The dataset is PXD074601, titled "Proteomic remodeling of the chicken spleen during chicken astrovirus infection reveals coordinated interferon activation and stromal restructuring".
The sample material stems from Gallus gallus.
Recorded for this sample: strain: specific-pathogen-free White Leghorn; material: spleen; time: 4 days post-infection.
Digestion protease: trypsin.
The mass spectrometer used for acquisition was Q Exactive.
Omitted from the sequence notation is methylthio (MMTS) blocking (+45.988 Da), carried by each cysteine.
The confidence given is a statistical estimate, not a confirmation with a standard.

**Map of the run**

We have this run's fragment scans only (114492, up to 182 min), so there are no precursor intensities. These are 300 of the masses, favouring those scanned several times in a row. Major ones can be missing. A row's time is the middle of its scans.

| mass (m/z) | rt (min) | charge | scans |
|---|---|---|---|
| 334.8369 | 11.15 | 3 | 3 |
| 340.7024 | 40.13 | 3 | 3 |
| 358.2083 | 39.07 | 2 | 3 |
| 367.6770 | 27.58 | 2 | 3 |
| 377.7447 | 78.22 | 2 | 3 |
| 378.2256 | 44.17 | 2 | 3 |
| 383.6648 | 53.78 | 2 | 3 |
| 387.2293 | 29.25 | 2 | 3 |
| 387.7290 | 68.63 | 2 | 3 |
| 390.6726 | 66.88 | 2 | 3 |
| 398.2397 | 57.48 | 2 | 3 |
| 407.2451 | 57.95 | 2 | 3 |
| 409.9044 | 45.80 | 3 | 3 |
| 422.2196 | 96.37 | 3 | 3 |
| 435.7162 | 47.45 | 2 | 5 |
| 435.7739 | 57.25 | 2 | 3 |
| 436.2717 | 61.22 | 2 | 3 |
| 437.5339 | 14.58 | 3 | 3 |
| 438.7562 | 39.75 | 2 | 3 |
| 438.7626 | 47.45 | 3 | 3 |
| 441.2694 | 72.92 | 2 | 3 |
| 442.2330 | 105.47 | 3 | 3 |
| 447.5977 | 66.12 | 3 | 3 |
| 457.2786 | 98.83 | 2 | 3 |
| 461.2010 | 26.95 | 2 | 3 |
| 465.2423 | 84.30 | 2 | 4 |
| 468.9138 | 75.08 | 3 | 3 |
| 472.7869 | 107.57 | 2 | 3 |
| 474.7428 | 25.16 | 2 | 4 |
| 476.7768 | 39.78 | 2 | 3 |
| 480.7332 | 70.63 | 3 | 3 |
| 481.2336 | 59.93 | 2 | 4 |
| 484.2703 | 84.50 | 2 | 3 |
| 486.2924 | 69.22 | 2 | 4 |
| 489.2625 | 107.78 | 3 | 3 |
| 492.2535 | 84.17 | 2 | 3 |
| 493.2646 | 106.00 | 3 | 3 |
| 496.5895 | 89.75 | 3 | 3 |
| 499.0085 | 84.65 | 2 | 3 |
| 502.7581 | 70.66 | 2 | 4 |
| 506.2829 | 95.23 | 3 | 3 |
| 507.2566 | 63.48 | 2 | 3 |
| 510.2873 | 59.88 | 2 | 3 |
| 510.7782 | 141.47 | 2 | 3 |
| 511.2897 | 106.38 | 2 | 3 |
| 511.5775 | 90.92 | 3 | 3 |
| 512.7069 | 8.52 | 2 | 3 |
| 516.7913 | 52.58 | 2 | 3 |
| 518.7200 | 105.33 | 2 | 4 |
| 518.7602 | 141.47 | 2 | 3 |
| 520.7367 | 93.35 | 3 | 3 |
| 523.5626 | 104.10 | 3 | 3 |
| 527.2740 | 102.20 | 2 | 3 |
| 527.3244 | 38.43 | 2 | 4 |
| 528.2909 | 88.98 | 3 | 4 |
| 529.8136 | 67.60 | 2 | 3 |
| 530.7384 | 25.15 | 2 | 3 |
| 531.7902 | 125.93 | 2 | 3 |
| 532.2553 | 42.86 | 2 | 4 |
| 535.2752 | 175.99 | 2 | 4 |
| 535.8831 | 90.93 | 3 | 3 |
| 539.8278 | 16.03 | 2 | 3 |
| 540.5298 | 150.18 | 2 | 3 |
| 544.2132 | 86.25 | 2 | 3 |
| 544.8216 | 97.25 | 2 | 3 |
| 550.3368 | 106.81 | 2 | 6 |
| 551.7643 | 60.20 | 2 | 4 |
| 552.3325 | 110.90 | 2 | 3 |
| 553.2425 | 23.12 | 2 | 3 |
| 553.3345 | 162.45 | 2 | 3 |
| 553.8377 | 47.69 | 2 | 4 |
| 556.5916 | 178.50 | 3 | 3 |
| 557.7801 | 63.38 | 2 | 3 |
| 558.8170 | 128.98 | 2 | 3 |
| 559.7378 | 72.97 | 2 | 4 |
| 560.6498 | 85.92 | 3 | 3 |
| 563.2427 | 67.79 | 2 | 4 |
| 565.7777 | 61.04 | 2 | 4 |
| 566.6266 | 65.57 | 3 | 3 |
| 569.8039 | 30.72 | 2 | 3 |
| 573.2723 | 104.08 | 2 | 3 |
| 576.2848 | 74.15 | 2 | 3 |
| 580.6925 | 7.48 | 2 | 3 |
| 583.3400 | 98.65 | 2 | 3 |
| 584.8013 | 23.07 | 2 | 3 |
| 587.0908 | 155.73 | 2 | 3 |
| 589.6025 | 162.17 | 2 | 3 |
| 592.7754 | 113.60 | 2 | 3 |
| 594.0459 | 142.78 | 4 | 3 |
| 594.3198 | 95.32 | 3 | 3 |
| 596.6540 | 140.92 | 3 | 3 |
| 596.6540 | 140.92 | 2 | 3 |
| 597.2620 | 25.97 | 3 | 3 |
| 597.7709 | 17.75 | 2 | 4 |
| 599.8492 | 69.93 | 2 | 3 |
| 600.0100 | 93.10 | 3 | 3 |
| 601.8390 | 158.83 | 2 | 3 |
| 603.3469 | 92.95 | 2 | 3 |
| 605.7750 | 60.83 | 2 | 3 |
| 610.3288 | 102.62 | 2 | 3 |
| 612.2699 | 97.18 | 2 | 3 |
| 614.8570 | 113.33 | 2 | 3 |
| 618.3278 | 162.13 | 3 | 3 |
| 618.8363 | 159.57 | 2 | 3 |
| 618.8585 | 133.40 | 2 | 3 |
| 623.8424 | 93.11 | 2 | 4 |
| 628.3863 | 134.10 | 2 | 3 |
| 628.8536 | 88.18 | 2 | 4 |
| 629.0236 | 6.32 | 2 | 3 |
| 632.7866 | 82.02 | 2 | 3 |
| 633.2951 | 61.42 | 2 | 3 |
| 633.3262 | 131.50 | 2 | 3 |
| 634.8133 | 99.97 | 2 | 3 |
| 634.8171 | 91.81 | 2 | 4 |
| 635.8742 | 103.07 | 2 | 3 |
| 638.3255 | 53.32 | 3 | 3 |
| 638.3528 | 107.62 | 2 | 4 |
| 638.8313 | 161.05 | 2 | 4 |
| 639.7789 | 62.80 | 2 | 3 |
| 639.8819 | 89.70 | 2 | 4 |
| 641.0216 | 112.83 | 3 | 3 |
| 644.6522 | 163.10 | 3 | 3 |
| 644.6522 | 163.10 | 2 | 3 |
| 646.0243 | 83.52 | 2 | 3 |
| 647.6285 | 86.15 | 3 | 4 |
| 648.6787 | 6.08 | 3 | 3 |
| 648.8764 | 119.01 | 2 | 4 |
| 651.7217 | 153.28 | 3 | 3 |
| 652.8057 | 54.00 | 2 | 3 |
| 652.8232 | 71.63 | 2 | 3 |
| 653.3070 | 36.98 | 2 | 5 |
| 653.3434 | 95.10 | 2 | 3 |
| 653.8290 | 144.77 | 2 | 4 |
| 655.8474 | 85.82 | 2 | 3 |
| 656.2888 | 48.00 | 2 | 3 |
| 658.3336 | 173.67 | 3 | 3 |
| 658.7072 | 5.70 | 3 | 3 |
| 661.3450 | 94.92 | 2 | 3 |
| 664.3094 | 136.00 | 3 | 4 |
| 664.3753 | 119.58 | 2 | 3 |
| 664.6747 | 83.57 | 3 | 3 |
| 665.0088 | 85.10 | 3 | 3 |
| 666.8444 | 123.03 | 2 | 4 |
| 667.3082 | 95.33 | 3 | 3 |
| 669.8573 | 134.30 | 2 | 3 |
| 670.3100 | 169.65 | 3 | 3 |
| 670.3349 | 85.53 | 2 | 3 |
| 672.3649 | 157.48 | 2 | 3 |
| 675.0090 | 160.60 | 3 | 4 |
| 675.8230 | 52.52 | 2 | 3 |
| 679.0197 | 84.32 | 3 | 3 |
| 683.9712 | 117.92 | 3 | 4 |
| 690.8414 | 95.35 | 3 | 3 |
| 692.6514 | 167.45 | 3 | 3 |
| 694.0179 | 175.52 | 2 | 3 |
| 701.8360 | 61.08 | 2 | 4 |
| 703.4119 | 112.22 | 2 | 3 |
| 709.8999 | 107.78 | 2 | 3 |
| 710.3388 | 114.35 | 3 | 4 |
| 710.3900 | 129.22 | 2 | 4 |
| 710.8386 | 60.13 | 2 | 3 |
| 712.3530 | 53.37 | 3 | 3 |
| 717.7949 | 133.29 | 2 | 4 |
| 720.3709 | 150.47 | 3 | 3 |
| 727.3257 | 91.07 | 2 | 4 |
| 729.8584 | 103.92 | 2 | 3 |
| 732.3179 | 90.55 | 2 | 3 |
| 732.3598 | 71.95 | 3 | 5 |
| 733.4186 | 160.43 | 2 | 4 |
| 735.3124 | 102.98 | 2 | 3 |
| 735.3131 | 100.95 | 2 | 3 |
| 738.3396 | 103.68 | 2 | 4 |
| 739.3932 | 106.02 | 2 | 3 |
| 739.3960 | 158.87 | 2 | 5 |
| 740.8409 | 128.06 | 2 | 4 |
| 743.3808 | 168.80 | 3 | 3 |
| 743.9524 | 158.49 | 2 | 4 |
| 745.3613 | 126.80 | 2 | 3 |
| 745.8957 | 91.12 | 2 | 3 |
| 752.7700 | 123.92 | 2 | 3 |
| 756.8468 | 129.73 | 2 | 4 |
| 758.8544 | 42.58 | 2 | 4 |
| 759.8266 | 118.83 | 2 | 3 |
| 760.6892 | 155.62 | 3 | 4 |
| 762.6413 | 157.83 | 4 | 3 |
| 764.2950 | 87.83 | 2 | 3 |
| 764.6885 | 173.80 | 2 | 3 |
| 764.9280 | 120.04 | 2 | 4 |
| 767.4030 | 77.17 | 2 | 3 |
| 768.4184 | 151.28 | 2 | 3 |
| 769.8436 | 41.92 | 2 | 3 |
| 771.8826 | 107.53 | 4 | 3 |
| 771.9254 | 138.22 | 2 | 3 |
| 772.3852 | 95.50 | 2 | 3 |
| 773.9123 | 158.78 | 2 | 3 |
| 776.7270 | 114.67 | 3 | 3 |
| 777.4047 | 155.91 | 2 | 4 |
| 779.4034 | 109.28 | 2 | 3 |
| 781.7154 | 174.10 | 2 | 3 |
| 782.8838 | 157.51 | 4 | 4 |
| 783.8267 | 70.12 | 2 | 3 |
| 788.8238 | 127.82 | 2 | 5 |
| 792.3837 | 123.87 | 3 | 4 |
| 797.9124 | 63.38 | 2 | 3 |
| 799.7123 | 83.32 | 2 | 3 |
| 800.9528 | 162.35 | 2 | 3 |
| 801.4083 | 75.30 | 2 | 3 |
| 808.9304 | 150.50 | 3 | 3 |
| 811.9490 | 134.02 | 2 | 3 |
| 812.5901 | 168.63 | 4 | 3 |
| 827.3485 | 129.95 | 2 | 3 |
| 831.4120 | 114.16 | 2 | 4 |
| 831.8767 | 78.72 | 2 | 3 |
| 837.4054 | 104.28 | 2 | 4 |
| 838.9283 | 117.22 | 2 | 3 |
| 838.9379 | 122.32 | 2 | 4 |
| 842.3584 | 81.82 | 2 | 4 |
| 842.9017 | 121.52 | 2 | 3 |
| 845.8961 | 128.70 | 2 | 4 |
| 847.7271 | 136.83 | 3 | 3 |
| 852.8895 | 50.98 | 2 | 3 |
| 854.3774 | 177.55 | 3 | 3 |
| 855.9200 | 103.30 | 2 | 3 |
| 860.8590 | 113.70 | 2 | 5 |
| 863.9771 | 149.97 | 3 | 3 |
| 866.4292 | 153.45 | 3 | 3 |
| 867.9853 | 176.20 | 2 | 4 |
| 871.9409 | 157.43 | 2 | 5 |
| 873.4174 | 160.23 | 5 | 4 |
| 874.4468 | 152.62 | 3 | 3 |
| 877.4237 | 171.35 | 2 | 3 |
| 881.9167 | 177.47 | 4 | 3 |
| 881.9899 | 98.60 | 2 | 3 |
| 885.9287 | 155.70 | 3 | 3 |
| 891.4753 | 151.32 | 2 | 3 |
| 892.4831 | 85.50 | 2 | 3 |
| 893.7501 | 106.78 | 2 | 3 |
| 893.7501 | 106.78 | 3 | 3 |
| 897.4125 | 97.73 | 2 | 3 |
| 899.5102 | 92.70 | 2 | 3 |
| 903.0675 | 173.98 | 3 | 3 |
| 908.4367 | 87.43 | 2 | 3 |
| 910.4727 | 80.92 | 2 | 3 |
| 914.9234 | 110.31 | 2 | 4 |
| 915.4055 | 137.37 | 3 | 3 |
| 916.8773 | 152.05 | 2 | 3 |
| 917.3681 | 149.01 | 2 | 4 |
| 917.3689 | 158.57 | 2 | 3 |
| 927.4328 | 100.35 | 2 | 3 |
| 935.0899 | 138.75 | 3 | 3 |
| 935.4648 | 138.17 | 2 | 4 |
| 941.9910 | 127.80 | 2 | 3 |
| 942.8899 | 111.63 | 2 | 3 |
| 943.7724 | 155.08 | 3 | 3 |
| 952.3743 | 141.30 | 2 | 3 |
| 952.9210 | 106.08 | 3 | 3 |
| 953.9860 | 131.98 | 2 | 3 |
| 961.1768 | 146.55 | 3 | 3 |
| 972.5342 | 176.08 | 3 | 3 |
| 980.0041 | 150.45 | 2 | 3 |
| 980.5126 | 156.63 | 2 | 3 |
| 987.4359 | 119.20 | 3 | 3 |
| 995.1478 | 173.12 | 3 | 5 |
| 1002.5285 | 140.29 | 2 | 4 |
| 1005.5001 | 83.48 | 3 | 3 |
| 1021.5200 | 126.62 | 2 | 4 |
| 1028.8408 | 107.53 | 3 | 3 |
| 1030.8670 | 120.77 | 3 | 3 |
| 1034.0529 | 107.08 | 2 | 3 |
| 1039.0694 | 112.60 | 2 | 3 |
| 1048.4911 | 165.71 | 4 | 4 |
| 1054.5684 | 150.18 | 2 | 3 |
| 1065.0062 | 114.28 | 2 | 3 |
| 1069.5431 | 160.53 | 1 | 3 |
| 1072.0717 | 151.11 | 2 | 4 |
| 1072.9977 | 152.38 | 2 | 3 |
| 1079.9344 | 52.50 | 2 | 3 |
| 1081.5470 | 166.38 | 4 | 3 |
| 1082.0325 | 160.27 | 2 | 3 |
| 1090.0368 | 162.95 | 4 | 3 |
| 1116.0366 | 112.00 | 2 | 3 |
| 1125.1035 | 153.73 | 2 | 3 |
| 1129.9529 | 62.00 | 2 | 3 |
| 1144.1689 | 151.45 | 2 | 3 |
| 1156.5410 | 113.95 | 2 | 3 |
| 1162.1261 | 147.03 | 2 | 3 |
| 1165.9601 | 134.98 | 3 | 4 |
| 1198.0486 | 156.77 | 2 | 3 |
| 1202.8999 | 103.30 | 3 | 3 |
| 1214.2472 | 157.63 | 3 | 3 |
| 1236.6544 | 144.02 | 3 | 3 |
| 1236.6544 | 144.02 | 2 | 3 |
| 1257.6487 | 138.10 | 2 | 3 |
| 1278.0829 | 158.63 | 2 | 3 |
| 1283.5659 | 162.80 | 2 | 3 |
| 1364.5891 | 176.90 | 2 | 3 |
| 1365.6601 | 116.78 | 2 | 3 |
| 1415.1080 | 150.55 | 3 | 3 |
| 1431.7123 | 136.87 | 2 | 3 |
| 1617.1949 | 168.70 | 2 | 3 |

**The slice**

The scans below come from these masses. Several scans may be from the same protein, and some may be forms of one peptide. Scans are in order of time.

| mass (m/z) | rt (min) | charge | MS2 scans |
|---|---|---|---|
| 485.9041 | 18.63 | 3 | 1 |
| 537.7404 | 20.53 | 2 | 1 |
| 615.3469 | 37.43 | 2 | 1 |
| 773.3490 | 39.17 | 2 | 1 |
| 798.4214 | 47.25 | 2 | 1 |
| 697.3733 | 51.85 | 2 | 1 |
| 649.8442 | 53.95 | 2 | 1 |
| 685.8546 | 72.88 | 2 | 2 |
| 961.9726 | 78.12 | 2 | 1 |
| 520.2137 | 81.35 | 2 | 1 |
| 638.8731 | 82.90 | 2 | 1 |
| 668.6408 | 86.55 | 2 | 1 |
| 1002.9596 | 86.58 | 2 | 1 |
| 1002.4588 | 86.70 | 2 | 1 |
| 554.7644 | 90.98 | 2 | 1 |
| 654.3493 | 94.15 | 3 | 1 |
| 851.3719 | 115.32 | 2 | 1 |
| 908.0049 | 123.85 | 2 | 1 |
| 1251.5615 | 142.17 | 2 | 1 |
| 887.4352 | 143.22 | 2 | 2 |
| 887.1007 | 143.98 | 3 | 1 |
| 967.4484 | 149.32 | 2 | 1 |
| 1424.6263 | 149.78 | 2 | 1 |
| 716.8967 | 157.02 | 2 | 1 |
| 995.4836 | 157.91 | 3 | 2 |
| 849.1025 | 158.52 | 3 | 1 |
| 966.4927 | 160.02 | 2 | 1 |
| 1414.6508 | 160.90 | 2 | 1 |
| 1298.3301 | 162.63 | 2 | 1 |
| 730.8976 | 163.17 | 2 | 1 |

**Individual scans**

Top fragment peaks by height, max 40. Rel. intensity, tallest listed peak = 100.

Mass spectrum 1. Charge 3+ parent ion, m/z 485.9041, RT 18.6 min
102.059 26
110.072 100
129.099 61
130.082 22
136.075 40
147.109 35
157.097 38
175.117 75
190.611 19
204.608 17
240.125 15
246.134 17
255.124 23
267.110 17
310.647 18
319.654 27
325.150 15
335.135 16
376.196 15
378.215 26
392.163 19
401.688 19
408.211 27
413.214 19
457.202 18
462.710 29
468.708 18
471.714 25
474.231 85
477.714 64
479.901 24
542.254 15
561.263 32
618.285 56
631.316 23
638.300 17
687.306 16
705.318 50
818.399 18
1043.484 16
Labelled peaks:
110.072  Imm-H
136.075  Imm-Y
204.608  b3++
267.110  EH internal
310.647  b5-H2O++
319.654  b5++
376.196  b6++
408.211  b3
413.214  y3
474.231  y7++
479.901  p-H2O+++
542.254  y4
638.300  b5
687.306  y5-H2O
705.318  y5
818.399  y6
1043.484  b8
Interpretation: RNHTELYEHEK [confident, 99%]
From: Phosphatidylinositol 4,5-bisphosphate 3-kinase catalytic subunit delta isoform (PIK3CD, F1NHX1)

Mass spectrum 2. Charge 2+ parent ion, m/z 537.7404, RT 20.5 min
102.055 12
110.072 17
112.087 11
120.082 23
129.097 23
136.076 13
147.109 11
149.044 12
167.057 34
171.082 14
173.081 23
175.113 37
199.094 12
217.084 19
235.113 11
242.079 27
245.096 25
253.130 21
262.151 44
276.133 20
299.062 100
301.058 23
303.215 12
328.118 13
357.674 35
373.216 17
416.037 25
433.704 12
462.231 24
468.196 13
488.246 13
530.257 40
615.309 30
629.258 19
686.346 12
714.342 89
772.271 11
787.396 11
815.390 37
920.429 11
Labelled peaks:
102.055  Imm-E
112.087  Imm-R-NH3
242.079  b3-H2O
357.674  y6++
373.216  y3
488.246  y4
714.342  y6
815.390  y7
Interpretation: DGSTPEDTPR [fairly confident, 90%]
From: GEM interacting protein (GMIP, A0A3Q2U6L6)

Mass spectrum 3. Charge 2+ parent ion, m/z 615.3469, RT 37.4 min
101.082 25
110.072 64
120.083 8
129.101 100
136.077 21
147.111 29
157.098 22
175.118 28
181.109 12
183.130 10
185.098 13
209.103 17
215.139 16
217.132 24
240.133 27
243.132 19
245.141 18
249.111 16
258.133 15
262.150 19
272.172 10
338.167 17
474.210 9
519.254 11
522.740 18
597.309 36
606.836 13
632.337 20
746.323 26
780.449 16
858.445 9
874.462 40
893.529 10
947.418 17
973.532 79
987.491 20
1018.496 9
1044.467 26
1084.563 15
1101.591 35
Labelled peaks:
175.118  y1
240.133  b2-NH3
262.150  y2
519.254  y4
606.836  p-NH3++
632.337  y5
874.462  y7
973.532  y8
1084.563  y9-NH3
1101.591  y9
Interpretation: KQVEILQESR [confident, 99%]
From: a variant or close relative of Tubulin-specific chaperone A (TBCA, P80585)

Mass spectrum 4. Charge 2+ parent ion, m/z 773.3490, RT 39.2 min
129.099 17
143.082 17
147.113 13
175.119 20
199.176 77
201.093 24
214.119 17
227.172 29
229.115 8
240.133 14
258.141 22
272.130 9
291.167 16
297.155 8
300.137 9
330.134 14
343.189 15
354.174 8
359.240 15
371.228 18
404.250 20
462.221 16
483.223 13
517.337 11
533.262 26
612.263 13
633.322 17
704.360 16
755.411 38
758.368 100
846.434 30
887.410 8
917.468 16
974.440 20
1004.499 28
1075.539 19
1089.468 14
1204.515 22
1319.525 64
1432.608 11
Labelled peaks:
147.113  y1
227.172  b2
258.141  y2-H2O
297.155  PQA internal
354.174  PQAG internal
462.221  y4
483.223  PQAGE internal
533.262  y5
612.263  PQAGEE internal
758.368  y7
887.410  y8
974.440  y9
1089.468  y10
1319.525  y12
1432.608  y13
Interpretation: ILDDDSEPQAGEEK [confident, 99%]
From: carnitine O-palmitoyltransferase (CPT1A, Q6B842)

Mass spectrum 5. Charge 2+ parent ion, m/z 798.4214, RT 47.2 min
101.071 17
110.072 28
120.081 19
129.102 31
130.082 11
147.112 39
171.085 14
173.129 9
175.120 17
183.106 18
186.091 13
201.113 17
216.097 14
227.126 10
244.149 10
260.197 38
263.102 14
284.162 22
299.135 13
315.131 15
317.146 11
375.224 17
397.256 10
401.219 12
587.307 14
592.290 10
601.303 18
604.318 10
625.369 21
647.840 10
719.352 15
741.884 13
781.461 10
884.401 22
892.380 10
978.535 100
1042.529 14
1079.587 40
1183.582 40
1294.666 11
Labelled peaks:
101.071  Imm-Q
110.072  Imm-H
129.102  y1-H2O
147.112  y1
173.129  a2
216.097  SQ internal
260.197  y2
284.162  b3-H2O
299.135  TSQ-H2O internal
317.146  TSQ internal
375.224  y3
604.318  y10++
625.369  y5
647.840  y11++
741.884  y13++
978.535  y8
1079.587  y9
1294.666  y11
Interpretation: LSTSQTPQQHIDLK [confident, 99%]
From: carnitine O-palmitoyltransferase (CPT1A, Q6B842)

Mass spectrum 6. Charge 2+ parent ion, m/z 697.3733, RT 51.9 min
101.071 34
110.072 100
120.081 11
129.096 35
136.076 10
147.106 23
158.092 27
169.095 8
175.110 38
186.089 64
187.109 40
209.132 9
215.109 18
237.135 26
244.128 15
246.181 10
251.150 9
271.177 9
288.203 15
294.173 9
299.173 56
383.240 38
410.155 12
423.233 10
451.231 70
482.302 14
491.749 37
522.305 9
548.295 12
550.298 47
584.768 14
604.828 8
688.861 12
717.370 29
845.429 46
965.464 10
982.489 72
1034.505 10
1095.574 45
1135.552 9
Labelled peaks:
101.071  Imm-Q
110.072  Imm-H
158.092  a2
186.089  b2
251.150  IH internal
271.177  a3
288.203  y2
299.173  b3
491.749  y8++
548.295  y9++
604.828  y10++
688.861  p-NH3++
717.370  y6
845.429  y7
965.464  y8-NH3
982.489  y8
1095.574  y9
Interpretation: NAIIHQSNMPLR [confident, 99%]
From: GEM interacting protein (GMIP, A0A3Q2U6L6)

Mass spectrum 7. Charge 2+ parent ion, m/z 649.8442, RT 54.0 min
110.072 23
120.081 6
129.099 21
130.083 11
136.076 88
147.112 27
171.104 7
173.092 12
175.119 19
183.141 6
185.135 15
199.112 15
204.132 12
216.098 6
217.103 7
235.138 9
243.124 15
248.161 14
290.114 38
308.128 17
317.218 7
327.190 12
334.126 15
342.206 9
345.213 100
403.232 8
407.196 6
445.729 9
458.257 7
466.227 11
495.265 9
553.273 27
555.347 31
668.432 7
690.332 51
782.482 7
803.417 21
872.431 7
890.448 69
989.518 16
Labelled peaks:
147.112  y1
248.161  y2
345.213  y3
555.347  y5
668.432  y6
782.482  y7
Interpretation: GDTNQNIPIPTK picked at isotope +1 [confident, 99%]
From: carnitine O-palmitoyltransferase (CPT1A, Q6B842)

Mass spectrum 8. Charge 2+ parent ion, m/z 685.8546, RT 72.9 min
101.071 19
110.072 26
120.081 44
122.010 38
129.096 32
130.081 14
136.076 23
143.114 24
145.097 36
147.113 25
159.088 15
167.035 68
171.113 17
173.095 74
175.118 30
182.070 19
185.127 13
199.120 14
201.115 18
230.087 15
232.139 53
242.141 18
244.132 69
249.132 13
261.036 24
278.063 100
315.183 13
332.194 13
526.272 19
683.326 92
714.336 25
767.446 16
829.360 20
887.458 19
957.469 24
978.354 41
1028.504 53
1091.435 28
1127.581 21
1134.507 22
Labelled peaks:
136.076  Imm-Y
145.097  a2
147.113  y1
173.095  b2
244.132  b3
957.469  y8
1028.504  y9
1127.581  y10
Interpretation: TAAVANSMTYLTK [fairly confident, 90%]
From: UDP-glucose ceramide glucosyltransferase-like 1 (UGGT1, A0A8V1A016)

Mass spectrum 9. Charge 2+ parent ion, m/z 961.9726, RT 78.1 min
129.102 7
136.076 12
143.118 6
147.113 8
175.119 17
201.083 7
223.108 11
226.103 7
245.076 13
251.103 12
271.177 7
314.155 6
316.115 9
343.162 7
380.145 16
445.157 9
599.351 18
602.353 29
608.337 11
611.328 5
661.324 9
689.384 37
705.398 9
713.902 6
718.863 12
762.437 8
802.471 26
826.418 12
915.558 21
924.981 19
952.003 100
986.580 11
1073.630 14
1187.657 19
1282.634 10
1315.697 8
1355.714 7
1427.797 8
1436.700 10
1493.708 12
Labelled peaks:
129.102  y1-H2O
136.076  Imm-Y
147.113  y1
201.083  b2
316.115  b3
343.162  PSSA internal
445.157  b4
602.353  y6
689.384  y7
802.471  y8
915.558  y9
986.580  y10
1073.630  y11
1187.657  y12
1315.697  y13
Interpretation: AEDEYQNSAIISPSSAIK [confident, 99%]
From: GEM interacting protein (GMIP, A0A3Q2U6L6)

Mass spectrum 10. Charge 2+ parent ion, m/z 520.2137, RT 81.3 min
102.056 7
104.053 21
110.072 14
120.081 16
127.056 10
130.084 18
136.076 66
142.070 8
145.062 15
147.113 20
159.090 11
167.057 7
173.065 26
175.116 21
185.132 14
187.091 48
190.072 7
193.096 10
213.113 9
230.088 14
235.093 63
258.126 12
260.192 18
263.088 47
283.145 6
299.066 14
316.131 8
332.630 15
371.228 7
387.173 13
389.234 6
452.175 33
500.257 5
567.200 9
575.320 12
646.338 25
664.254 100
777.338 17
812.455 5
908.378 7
Labelled peaks:
104.053  Imm-M
235.093  a2
263.088  b2
332.630  y5++
452.175  y3
567.200  y4
664.254  y5
777.338  y6
908.378  y7
Interpretation: MMIPDCQR [confident, 99%]
From: Tubulin-specific chaperone A (TBCA, P80585)

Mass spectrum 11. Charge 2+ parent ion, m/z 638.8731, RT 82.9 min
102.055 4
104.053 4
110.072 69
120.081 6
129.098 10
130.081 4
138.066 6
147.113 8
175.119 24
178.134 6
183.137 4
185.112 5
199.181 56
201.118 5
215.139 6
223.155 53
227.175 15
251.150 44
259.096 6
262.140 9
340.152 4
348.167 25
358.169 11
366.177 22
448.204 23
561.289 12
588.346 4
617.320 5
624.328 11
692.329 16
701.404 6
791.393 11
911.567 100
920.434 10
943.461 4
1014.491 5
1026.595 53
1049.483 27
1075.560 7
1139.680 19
Labelled peaks:
110.072  Imm-H
175.119  y1
223.155  a2
251.150  b2
348.167  b3-H2O
366.177  b3
588.346  y5
911.567  y8
1026.595  y9
1139.680  y10
Interpretation: HLDPLLQTALR [confident, 99%]
From: Arachidonate--CoA ligase (SLC27A4, A0A8V1ABS5)
Probable second peptide in the scan: LIEEVMIGEDK (2+, m/z 638.33): y1 147.113, b2 227.175, y2 262.140, y4 448.204, y5 561.289, y6 692.329, y7 791.393, y8 920.434, y9 1049.483

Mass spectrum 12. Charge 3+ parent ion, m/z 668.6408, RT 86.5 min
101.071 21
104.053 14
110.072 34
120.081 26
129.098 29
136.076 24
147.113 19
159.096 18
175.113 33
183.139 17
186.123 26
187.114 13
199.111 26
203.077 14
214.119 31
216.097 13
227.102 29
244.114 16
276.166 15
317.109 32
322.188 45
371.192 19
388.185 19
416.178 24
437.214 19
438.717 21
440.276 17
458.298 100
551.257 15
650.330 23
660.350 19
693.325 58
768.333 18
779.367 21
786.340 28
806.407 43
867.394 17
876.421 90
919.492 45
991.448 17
Labelled peaks:
101.071  Imm-Q
110.072  Imm-H
120.081  Imm-F
322.188  y2
437.214  b4
438.717  y7++
551.257  y4
650.330  y5
768.333  b7-H2O
779.367  y6
786.340  b7
867.394  b8-H2O
876.421  y7
991.448  y8
Interpretation: GLHEFDSVQDPEVNDFR [confident, 99%]
From: Phosphatidylinositol 4,5-bisphosphate 3-kinase catalytic subunit delta isoform (PIK3CD, F1NHX1)

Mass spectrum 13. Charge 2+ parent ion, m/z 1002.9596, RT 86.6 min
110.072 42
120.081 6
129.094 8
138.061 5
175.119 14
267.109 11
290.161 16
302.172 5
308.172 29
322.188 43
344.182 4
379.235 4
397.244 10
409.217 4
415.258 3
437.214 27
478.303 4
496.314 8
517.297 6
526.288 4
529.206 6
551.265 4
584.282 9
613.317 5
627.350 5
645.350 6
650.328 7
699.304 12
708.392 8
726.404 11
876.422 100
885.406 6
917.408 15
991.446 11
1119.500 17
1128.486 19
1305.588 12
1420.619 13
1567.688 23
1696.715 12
Labelled peaks:
110.072  Imm-H
120.081  Imm-F
175.119  y1
267.109  HE internal
290.161  b3-H2O
308.172  b3
322.188  y2
409.217  a4
437.214  b4
529.206  HEFD internal
551.265  y4
584.282  b5
650.328  y5
699.304  b6
876.422  y7
885.406  b8
917.408  y15++
991.446  y8
1119.500  y9
1128.486  b10
1305.588  y11
1420.619  y12
1567.688  b14
1696.715  y14
Interpretation: GLHEFDSVQDPEVNDFR picked at isotope +1 [confident, 99%]
From: Phosphatidylinositol 4,5-bisphosphate 3-kinase catalytic subunit delta isoform (PIK3CD, F1NHX1)

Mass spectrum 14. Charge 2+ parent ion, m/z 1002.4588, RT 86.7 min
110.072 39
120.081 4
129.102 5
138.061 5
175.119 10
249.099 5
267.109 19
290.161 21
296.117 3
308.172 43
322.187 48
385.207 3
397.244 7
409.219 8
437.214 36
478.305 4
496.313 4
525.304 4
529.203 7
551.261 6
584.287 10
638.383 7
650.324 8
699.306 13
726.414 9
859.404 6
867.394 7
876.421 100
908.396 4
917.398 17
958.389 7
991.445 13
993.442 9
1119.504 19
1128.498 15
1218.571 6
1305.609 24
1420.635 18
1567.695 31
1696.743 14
Same neutral mass as scan 12, in a different charge state and at about the same time. The peaks in common include scan 12's b4, y2, y4, y5, y7 and y8.
Labelled peaks:
110.072  Imm-H
120.081  Imm-F
175.119  y1
249.099  HE-H2O internal
267.109  HE internal
290.161  b3-H2O
308.172  b3
322.187  y2
409.219  a4
437.214  b4
529.203  HEFD internal
551.261  y4
584.287  b5
650.324  y5
699.306  b6
859.404  y7-NH3
867.394  b8-H2O
876.421  y7
908.396  y15-H2O++
917.398  y15++
991.445  y8
993.442  p-H2O++
1119.504  y9
1128.498  b10
1218.571  y10
1305.609  y11
1420.635  y12
1567.695  b14
1696.743  y14
Interpretation: GLHEFDSVQDPEVNDFR [confident, 99%]
From: Phosphatidylinositol 4,5-bisphosphate 3-kinase catalytic subunit delta isoform (PIK3CD, F1NHX1)

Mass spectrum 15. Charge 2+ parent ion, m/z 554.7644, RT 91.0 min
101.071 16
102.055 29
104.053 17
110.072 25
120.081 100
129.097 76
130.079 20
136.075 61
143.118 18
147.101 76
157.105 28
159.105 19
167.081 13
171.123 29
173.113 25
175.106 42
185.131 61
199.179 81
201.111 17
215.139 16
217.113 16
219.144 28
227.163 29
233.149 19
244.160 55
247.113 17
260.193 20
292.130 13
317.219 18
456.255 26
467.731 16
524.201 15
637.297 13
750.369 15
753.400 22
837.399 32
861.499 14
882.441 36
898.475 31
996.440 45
Labelled peaks:
104.053  Imm-M
467.731  y8++
524.201  y4
750.369  y6
837.399  y7
Interpretation: SSPSIICMPK [fairly confident, 90%]
From: CCR4-NOT transcription complex subunit 2 (CNOT2, Q5ZKI3)

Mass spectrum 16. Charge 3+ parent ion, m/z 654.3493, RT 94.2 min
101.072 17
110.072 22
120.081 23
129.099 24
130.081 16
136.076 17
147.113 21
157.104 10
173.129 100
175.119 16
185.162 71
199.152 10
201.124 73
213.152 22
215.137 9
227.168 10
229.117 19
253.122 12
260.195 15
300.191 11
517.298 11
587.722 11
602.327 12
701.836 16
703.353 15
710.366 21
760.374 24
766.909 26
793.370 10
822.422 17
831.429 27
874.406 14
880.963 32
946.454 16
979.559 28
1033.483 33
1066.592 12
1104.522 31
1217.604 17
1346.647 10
Labelled peaks:
110.072  Imm-H
147.113  y1
173.129  a2
201.124  b2
229.117  VE internal
260.195  y2
300.191  b3
602.327  y11++
710.366  y13++
766.909  y14++
822.422  y15-H2O++
831.429  y15++
880.963  y16++
979.559  y9
1066.592  y10
Interpretation: SLVELSEHSPHDITGVLK [confident, 99%]
From: GEM interacting protein (GMIP, A0A3Q2U6L6)
Probable second peptide in the scan: LVGSQEELASWGHEYVR (3+, m/z 653.99): y1 175.119, y5 703.353, y6 760.374, y7 946.454, y8 1033.483, y9 1104.522, y10 1217.604, y11 1346.647

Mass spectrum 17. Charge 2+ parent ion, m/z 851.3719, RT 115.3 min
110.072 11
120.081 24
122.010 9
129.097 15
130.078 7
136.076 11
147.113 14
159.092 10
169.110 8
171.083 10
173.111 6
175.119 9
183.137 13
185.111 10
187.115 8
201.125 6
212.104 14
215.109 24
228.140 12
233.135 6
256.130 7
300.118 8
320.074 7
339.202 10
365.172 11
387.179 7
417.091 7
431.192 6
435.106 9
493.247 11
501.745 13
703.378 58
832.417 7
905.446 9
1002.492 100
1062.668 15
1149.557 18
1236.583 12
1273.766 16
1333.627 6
Labelled peaks:
120.081  Imm-F
147.113  y1
300.118  PSD internal
339.202  PIQ internal
493.247  y4
501.745  y9++
703.378  y6
905.446  y8
1002.492  y9
1149.557  y10
1236.583  y11
Interpretation: VDCTSFPSDPIQSMK picked at isotope +1 [confident, 99%]
From: GEM interacting protein (GMIP, A0A3Q2U6L6)

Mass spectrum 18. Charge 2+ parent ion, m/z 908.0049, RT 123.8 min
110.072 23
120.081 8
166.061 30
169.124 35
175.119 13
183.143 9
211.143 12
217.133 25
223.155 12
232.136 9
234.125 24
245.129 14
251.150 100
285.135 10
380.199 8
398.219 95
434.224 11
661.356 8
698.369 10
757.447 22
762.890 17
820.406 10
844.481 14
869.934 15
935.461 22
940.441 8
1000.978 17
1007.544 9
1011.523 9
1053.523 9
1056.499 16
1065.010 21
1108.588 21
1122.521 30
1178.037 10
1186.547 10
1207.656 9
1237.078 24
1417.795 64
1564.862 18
Labelled peaks:
110.072  Imm-H
120.081  Imm-F
211.143  PL internal
217.133  FP-CO internal
223.155  a2
245.129  FP internal
251.150  b2
285.135  HF internal
398.219  b3
434.224  y4
661.356  PLVTYS internal
757.447  y7
844.481  y8
1007.544  y9
1108.588  y10
1207.656  y11
1417.795  y13
1564.862  y14
Interpretation: IHFPLVTYSPIISAEK [confident, 99%]
From: Tubulin alpha-8 chain (P09645)

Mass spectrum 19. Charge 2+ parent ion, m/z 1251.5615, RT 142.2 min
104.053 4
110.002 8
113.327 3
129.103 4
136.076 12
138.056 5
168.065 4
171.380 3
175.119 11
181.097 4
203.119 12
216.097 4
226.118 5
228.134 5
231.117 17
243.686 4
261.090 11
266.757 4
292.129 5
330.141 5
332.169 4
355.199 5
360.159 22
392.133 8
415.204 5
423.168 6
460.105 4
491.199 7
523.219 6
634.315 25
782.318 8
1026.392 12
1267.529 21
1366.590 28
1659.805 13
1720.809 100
Labelled peaks:
104.053  Imm-M
136.076  Imm-Y
175.119  y1
203.119  a2
226.118  QP internal
231.117  b2
261.090  ME internal
292.129  YQ internal
330.141  y3-NH3
332.169  a3
355.199  PSAV internal
360.159  b3
392.133  MEM internal
423.168  MYQ internal
491.199  b4
634.315  y6
782.318  b6
1026.392  y10
1267.529  y12
1366.590  y13
1720.809  y17
Interpretation: VMEMYQPSAVVLQCGADSLSGDR [fairly confident, 90%]
From: Histone deacetylase 2 (HDAC2, P56519)

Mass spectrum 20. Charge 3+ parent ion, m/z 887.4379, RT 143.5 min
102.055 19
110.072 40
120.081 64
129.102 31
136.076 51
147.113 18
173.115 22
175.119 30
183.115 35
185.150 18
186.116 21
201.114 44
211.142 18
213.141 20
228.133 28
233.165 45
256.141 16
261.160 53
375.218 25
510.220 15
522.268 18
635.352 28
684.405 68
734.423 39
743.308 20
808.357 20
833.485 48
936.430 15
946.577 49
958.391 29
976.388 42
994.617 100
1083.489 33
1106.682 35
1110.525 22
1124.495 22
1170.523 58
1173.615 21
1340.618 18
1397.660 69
Labelled peaks:
102.055  Imm-E
110.072  Imm-H
120.081  Imm-F
129.102  y1-H2O
136.076  Imm-Y
147.113  y1
510.220  PPEAD internal
522.268  y4
635.352  y5
734.423  y6
743.308  b14++
833.485  y7
946.577  y8
958.391  b9-H2O
976.388  b9
1170.523  b11
Interpretation: IYSHDGTDSPPEADEVIVVLNNFK picked at isotope +1 [fairly confident, 90%]
From: UDP-glucose ceramide glucosyltransferase-like 1 (UGGT1, A0A8V1A016)

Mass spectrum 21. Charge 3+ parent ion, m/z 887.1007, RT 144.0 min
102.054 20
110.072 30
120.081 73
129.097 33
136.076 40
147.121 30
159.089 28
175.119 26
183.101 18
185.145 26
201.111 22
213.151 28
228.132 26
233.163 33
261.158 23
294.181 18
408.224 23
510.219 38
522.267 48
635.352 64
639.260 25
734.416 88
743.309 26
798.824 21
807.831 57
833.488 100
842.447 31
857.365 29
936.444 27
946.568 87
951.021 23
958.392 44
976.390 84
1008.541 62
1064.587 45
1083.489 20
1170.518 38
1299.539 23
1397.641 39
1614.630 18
Labelled peaks:
102.054  Imm-E
110.072  Imm-H
120.081  Imm-F
136.076  Imm-Y
228.132  LN internal
294.181  y2
408.224  y3
510.219  PPEAD internal
522.267  y4
635.352  y5
639.260  PPEADE internal
734.416  y6
743.309  b14++
798.824  b15-H2O++
807.831  b15++
833.488  y7
842.447  y15++
857.365  b16++
946.568  y8
958.392  b9-H2O
976.390  b9
1170.518  b11
1299.539  b12
Interpretation: IYSHDGTDSPPEADEVIVVLNNFK [confident, 99%]
From: UDP-glucose ceramide glucosyltransferase-like 1 (UGGT1, A0A8V1A016)

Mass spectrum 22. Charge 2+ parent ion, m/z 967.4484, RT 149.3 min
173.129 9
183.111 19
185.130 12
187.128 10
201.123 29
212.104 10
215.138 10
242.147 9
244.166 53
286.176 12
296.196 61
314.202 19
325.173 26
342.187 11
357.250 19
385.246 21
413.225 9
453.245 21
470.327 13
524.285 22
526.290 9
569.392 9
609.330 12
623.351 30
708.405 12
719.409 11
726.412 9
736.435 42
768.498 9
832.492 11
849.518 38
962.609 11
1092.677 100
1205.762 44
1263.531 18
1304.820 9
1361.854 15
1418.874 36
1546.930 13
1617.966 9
Labelled peaks:
242.147  b2
1263.531  y10
Interpretation: LQWEIPEECQDVIER picked at isotope +1 [tentative, 40%]; else RIHTGEKPYPCPRCGK [doubtful, 10%]
Another sequence also explains some of the peaks.
From: carnitine O-palmitoyltransferase (CPT1A, Q6B842), if the peptide is right

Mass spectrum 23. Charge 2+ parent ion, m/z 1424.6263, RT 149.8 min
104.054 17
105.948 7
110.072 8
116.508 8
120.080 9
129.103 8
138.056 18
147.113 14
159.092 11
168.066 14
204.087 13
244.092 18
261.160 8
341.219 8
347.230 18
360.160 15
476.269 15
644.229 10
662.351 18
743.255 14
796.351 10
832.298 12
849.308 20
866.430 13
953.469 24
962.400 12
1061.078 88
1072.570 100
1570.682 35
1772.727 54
Labelled peaks:
104.054  Imm-M
120.080  Imm-F
129.103  y1-H2O
147.113  y1
159.092  Imm-W
244.092  NE internal
347.230  y3
360.160  b3
476.269  y4
662.351  y5
832.298  b7-NH3
849.308  b7
866.430  y7
953.469  y8
962.400  b8
1570.682  y14
1772.727  y16
Interpretation: LDMMNEDLLSDGTSENESGFWESLK picked at isotope +1 [fairly confident, 90%]
From: UDP-glucose ceramide glucosyltransferase-like 1 (UGGT1, A0A8V1A016)

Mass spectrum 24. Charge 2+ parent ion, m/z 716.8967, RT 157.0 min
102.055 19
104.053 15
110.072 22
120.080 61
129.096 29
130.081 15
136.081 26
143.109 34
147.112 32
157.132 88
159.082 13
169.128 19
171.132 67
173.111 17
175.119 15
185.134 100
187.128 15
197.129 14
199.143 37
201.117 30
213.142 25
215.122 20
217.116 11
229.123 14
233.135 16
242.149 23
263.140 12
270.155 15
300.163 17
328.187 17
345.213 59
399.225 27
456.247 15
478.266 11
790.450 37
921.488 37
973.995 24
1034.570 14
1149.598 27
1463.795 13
Labelled peaks:
104.053  Imm-M
120.080  Imm-F
147.112  y1
157.132  a2
328.187  y3-NH3
345.213  y3
399.225  b4
456.247  y4-NH3
790.450  y7
921.488  y8
1034.570  y9
1149.598  y10
Interpretation: ALVDIMGLFQPTK [confident, 99%]
From: carnitine O-palmitoyltransferase (CPT1A, Q6B842)

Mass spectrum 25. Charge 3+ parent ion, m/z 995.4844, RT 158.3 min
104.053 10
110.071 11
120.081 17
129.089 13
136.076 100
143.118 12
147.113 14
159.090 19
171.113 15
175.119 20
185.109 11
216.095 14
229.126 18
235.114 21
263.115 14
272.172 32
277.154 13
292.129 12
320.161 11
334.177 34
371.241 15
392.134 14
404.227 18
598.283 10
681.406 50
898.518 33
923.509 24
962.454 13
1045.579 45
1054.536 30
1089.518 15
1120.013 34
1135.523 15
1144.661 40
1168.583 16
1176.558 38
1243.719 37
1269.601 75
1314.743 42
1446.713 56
Labelled peaks:
104.053  Imm-M
136.076  Imm-Y
143.118  a2
171.113  b2
175.119  y1
272.172  y2
277.154  YL internal
334.177  b3
371.241  y3
681.406  y6
923.509  y8
1176.558  y20++
1269.601  y22++
Interpretation: AVYLGELSNDQDVVEYIMNQPNVVPR and a sodium ion in place of a proton (+21.982 Da), position not fixed by the fragments [tentative, 40%]
From: UDP-glucose ceramide glucosyltransferase-like 1 (UGGT1, A0A8V1A016), if the peptide is right

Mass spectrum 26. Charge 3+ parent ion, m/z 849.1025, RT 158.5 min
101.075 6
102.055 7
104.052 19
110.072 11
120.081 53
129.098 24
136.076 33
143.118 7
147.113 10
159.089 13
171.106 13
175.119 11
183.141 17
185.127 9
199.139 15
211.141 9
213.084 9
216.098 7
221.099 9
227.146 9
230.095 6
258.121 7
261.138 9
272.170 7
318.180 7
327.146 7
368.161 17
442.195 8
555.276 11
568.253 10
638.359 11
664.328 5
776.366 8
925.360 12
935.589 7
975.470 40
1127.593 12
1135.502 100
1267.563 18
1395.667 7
Labelled peaks:
102.055  Imm-E
104.052  Imm-M
159.089  Imm-W
175.119  y1
568.253  y9++
776.366  y6
925.360  y7
935.589  b8
975.470  y17++
1135.502  y9
Interpretation: QEIKPILLMGSTVPLCSAQWER [fairly confident, 90%]
From: carnitine O-palmitoyltransferase (CPT1A, Q6B842)

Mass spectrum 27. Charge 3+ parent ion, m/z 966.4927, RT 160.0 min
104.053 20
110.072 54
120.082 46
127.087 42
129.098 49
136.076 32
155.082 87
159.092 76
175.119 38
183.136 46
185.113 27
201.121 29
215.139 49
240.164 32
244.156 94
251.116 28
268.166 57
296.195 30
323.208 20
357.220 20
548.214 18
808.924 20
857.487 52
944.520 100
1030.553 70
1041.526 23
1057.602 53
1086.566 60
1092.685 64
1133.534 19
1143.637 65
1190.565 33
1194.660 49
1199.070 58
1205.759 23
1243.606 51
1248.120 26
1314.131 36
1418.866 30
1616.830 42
Labelled peaks:
104.053  Imm-M
110.072  Imm-H
120.082  Imm-F
127.087  a2
136.076  Imm-Y
155.082  b2
175.119  y1
215.139  TI internal
268.166  b3
857.487  y8
944.520  y9
1041.526  y18++
1057.602  y10
1190.565  y21-NH3++
1194.660  y11
1314.131  y23++
Interpretation: GPIMVNSNYFAMDFLHLSPTTIQAAR picked at isotope +3 [fairly confident, 90%]
From: carnitine O-palmitoyltransferase (CPT1A, Q6B842)

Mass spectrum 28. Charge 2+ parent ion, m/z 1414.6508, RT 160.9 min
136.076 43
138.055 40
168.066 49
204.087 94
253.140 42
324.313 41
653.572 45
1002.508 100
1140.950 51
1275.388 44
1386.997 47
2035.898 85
Labelled peaks:
1002.508  y9
2035.898  b19
Interpretation: VFGMEDLPSSLSLGCENPLQEASTEK picked at isotope +1 [tentative, 60%]
From: GEM interacting protein (GMIP, A0A3Q2U6L6), if the peptide is right

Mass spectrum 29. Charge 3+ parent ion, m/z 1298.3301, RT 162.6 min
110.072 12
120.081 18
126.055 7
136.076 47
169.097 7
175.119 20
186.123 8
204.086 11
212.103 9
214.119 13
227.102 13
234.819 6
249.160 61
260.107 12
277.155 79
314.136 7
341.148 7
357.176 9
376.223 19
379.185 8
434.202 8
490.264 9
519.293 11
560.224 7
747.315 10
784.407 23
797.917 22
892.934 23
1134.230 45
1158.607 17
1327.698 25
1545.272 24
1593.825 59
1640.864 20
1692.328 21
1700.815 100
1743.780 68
Labelled peaks: none
Interpretation: no reliable match

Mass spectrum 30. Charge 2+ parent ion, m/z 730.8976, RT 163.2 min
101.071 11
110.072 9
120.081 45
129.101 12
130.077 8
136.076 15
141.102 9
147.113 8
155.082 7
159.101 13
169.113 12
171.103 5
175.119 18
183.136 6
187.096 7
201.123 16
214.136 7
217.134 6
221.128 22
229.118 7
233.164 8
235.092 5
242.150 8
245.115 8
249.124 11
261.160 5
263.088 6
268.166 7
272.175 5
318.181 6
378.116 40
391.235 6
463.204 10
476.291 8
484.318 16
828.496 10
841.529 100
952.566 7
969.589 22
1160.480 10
Labelled peaks:
101.071  Imm-Q
120.081  Imm-F
175.119  y1
201.123  DI-CO internal
229.118  DI internal
233.164  FL-CO internal
235.092  a2
242.150  IQ internal
261.160  FL internal
263.088  b2
378.116  b3
841.529  y7
952.566  y8-NH3
969.589  y8
Interpretation: LCDIQPFLPVLR picked at isotope +1 [confident, 99%]
From: Phosphatidylinositol 4,5-bisphosphate 3-kinase catalytic subunit delta isoform (PIK3CD, F1NHX1)

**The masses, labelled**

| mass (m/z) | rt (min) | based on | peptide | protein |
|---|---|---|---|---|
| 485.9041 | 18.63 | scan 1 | RNHTELYEHEK | PIK3CD |
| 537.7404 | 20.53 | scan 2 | DGSTPEDTPR | GMIP |
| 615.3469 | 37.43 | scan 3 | KQVEILQESR | a variant or close relative of TBCA |
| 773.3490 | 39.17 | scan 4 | ILDDDSEPQAGEEK | CPT1A |
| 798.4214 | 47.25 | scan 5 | LSTSQTPQQHIDLK | CPT1A |
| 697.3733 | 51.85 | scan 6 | NAIIHQSNMPLR | GMIP |
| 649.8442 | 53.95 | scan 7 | GDTNQNIPIPTK picked at isotope +1 | CPT1A |
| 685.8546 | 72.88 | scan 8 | TAAVANSMTYLTK | UGGT1 |
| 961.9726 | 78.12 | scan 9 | AEDEYQNSAIISPSSAIK | GMIP |
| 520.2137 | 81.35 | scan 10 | MMIPDCQR | TBCA |
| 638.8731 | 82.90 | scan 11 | HLDPLLQTALR | SLC27A4 |
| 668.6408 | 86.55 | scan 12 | GLHEFDSVQDPEVNDFR | PIK3CD |
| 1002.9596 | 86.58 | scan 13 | GLHEFDSVQDPEVNDFR picked at isotope +1 | PIK3CD |
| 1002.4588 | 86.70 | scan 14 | GLHEFDSVQDPEVNDFR | PIK3CD |
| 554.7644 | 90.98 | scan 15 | SSPSIICMPK | CNOT2 |
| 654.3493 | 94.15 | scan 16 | SLVELSEHSPHDITGVLK | GMIP |
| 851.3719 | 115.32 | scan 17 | VDCTSFPSDPIQSMK picked at isotope +1 | GMIP |
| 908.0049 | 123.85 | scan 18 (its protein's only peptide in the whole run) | IHFPLVTYSPIISAEK | Tubulin alpha-8 chain (P09645) (rests on one peptide) |
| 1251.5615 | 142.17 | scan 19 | VMEMYQPSAVVLQCGADSLSGDR | HDAC2 |
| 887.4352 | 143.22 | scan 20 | IYSHDGTDSPPEADEVIVVLNNFK picked at isotope +1 | UGGT1 |
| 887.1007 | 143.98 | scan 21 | IYSHDGTDSPPEADEVIVVLNNFK | UGGT1 |
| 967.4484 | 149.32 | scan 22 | LQWEIPEECQDVIER picked at isotope +1 (only a guess) | CPT1A, if the peptide is right |
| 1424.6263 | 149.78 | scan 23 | LDMMNEDLLSDGTSENESGFWESLK picked at isotope +1 | UGGT1 |
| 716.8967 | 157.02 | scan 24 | ALVDIMGLFQPTK | CPT1A |
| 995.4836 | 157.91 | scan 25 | AVYLGELSNDQDVVEYIMNQPNVVPR and a sodium ion in place of a proton (+21.982 Da), position not fixed by the fragments (only a guess) | UGGT1, if the peptide is right |
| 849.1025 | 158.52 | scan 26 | QEIKPILLMGSTVPLCSAQWER | CPT1A |
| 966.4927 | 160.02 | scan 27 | GPIMVNSNYFAMDFLHLSPTTIQAAR picked at isotope +3 | CPT1A |
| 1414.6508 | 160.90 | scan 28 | VFGMEDLPSSLSLGCENPLQEASTEK picked at isotope +1 (uncertain) | GMIP, if the peptide is right |
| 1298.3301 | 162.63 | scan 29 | unlabelled | - |
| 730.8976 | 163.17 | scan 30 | LCDIQPFLPVLR picked at isotope +1 | PIK3CD |

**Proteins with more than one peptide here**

- Scans 1, 12, 13, 14 and 30: 3 peptides of Phosphatidylinositol 4,5-bisphosphate 3-kinase catalytic subunit delta isoform (PIK3CD, F1NHX1). These scans cover residues 89-100, 124-140 and 521-531 of its 1046 residues.
- Scans 2, 6, 9, 16 and 17: 5 peptides of GEM interacting protein (GMIP, A0A3Q2U6L6). These scans cover residues 257-268, 357-374, 518-527, 732-749 and 783-797 of its 1112 residues. Scan 28 may belong here too.
- Scans 3 and 10: 2 peptides of Tubulin-specific chaperone A (TBCA, P80585) or of its close relatives.
- Scans 4, 5, 7, 24, 26 and 27: 6 peptides of carnitine O-palmitoyltransferase (CPT1A, Q6B842). These scans cover residues 246-271, 289-310, 366-379, 506-517, 684-697 and 754-766 of its 770 residues. Scan 22 may belong here too.
- Scans 8, 20, 21 and 23: 3 peptides of UDP-glucose ceramide glucosyltransferase-like 1 (UGGT1, A0A8V1A016). These scans cover residues 709-721, 1155-1178 and 1190-1214 of its 1531 residues. Scan 25 may belong here too.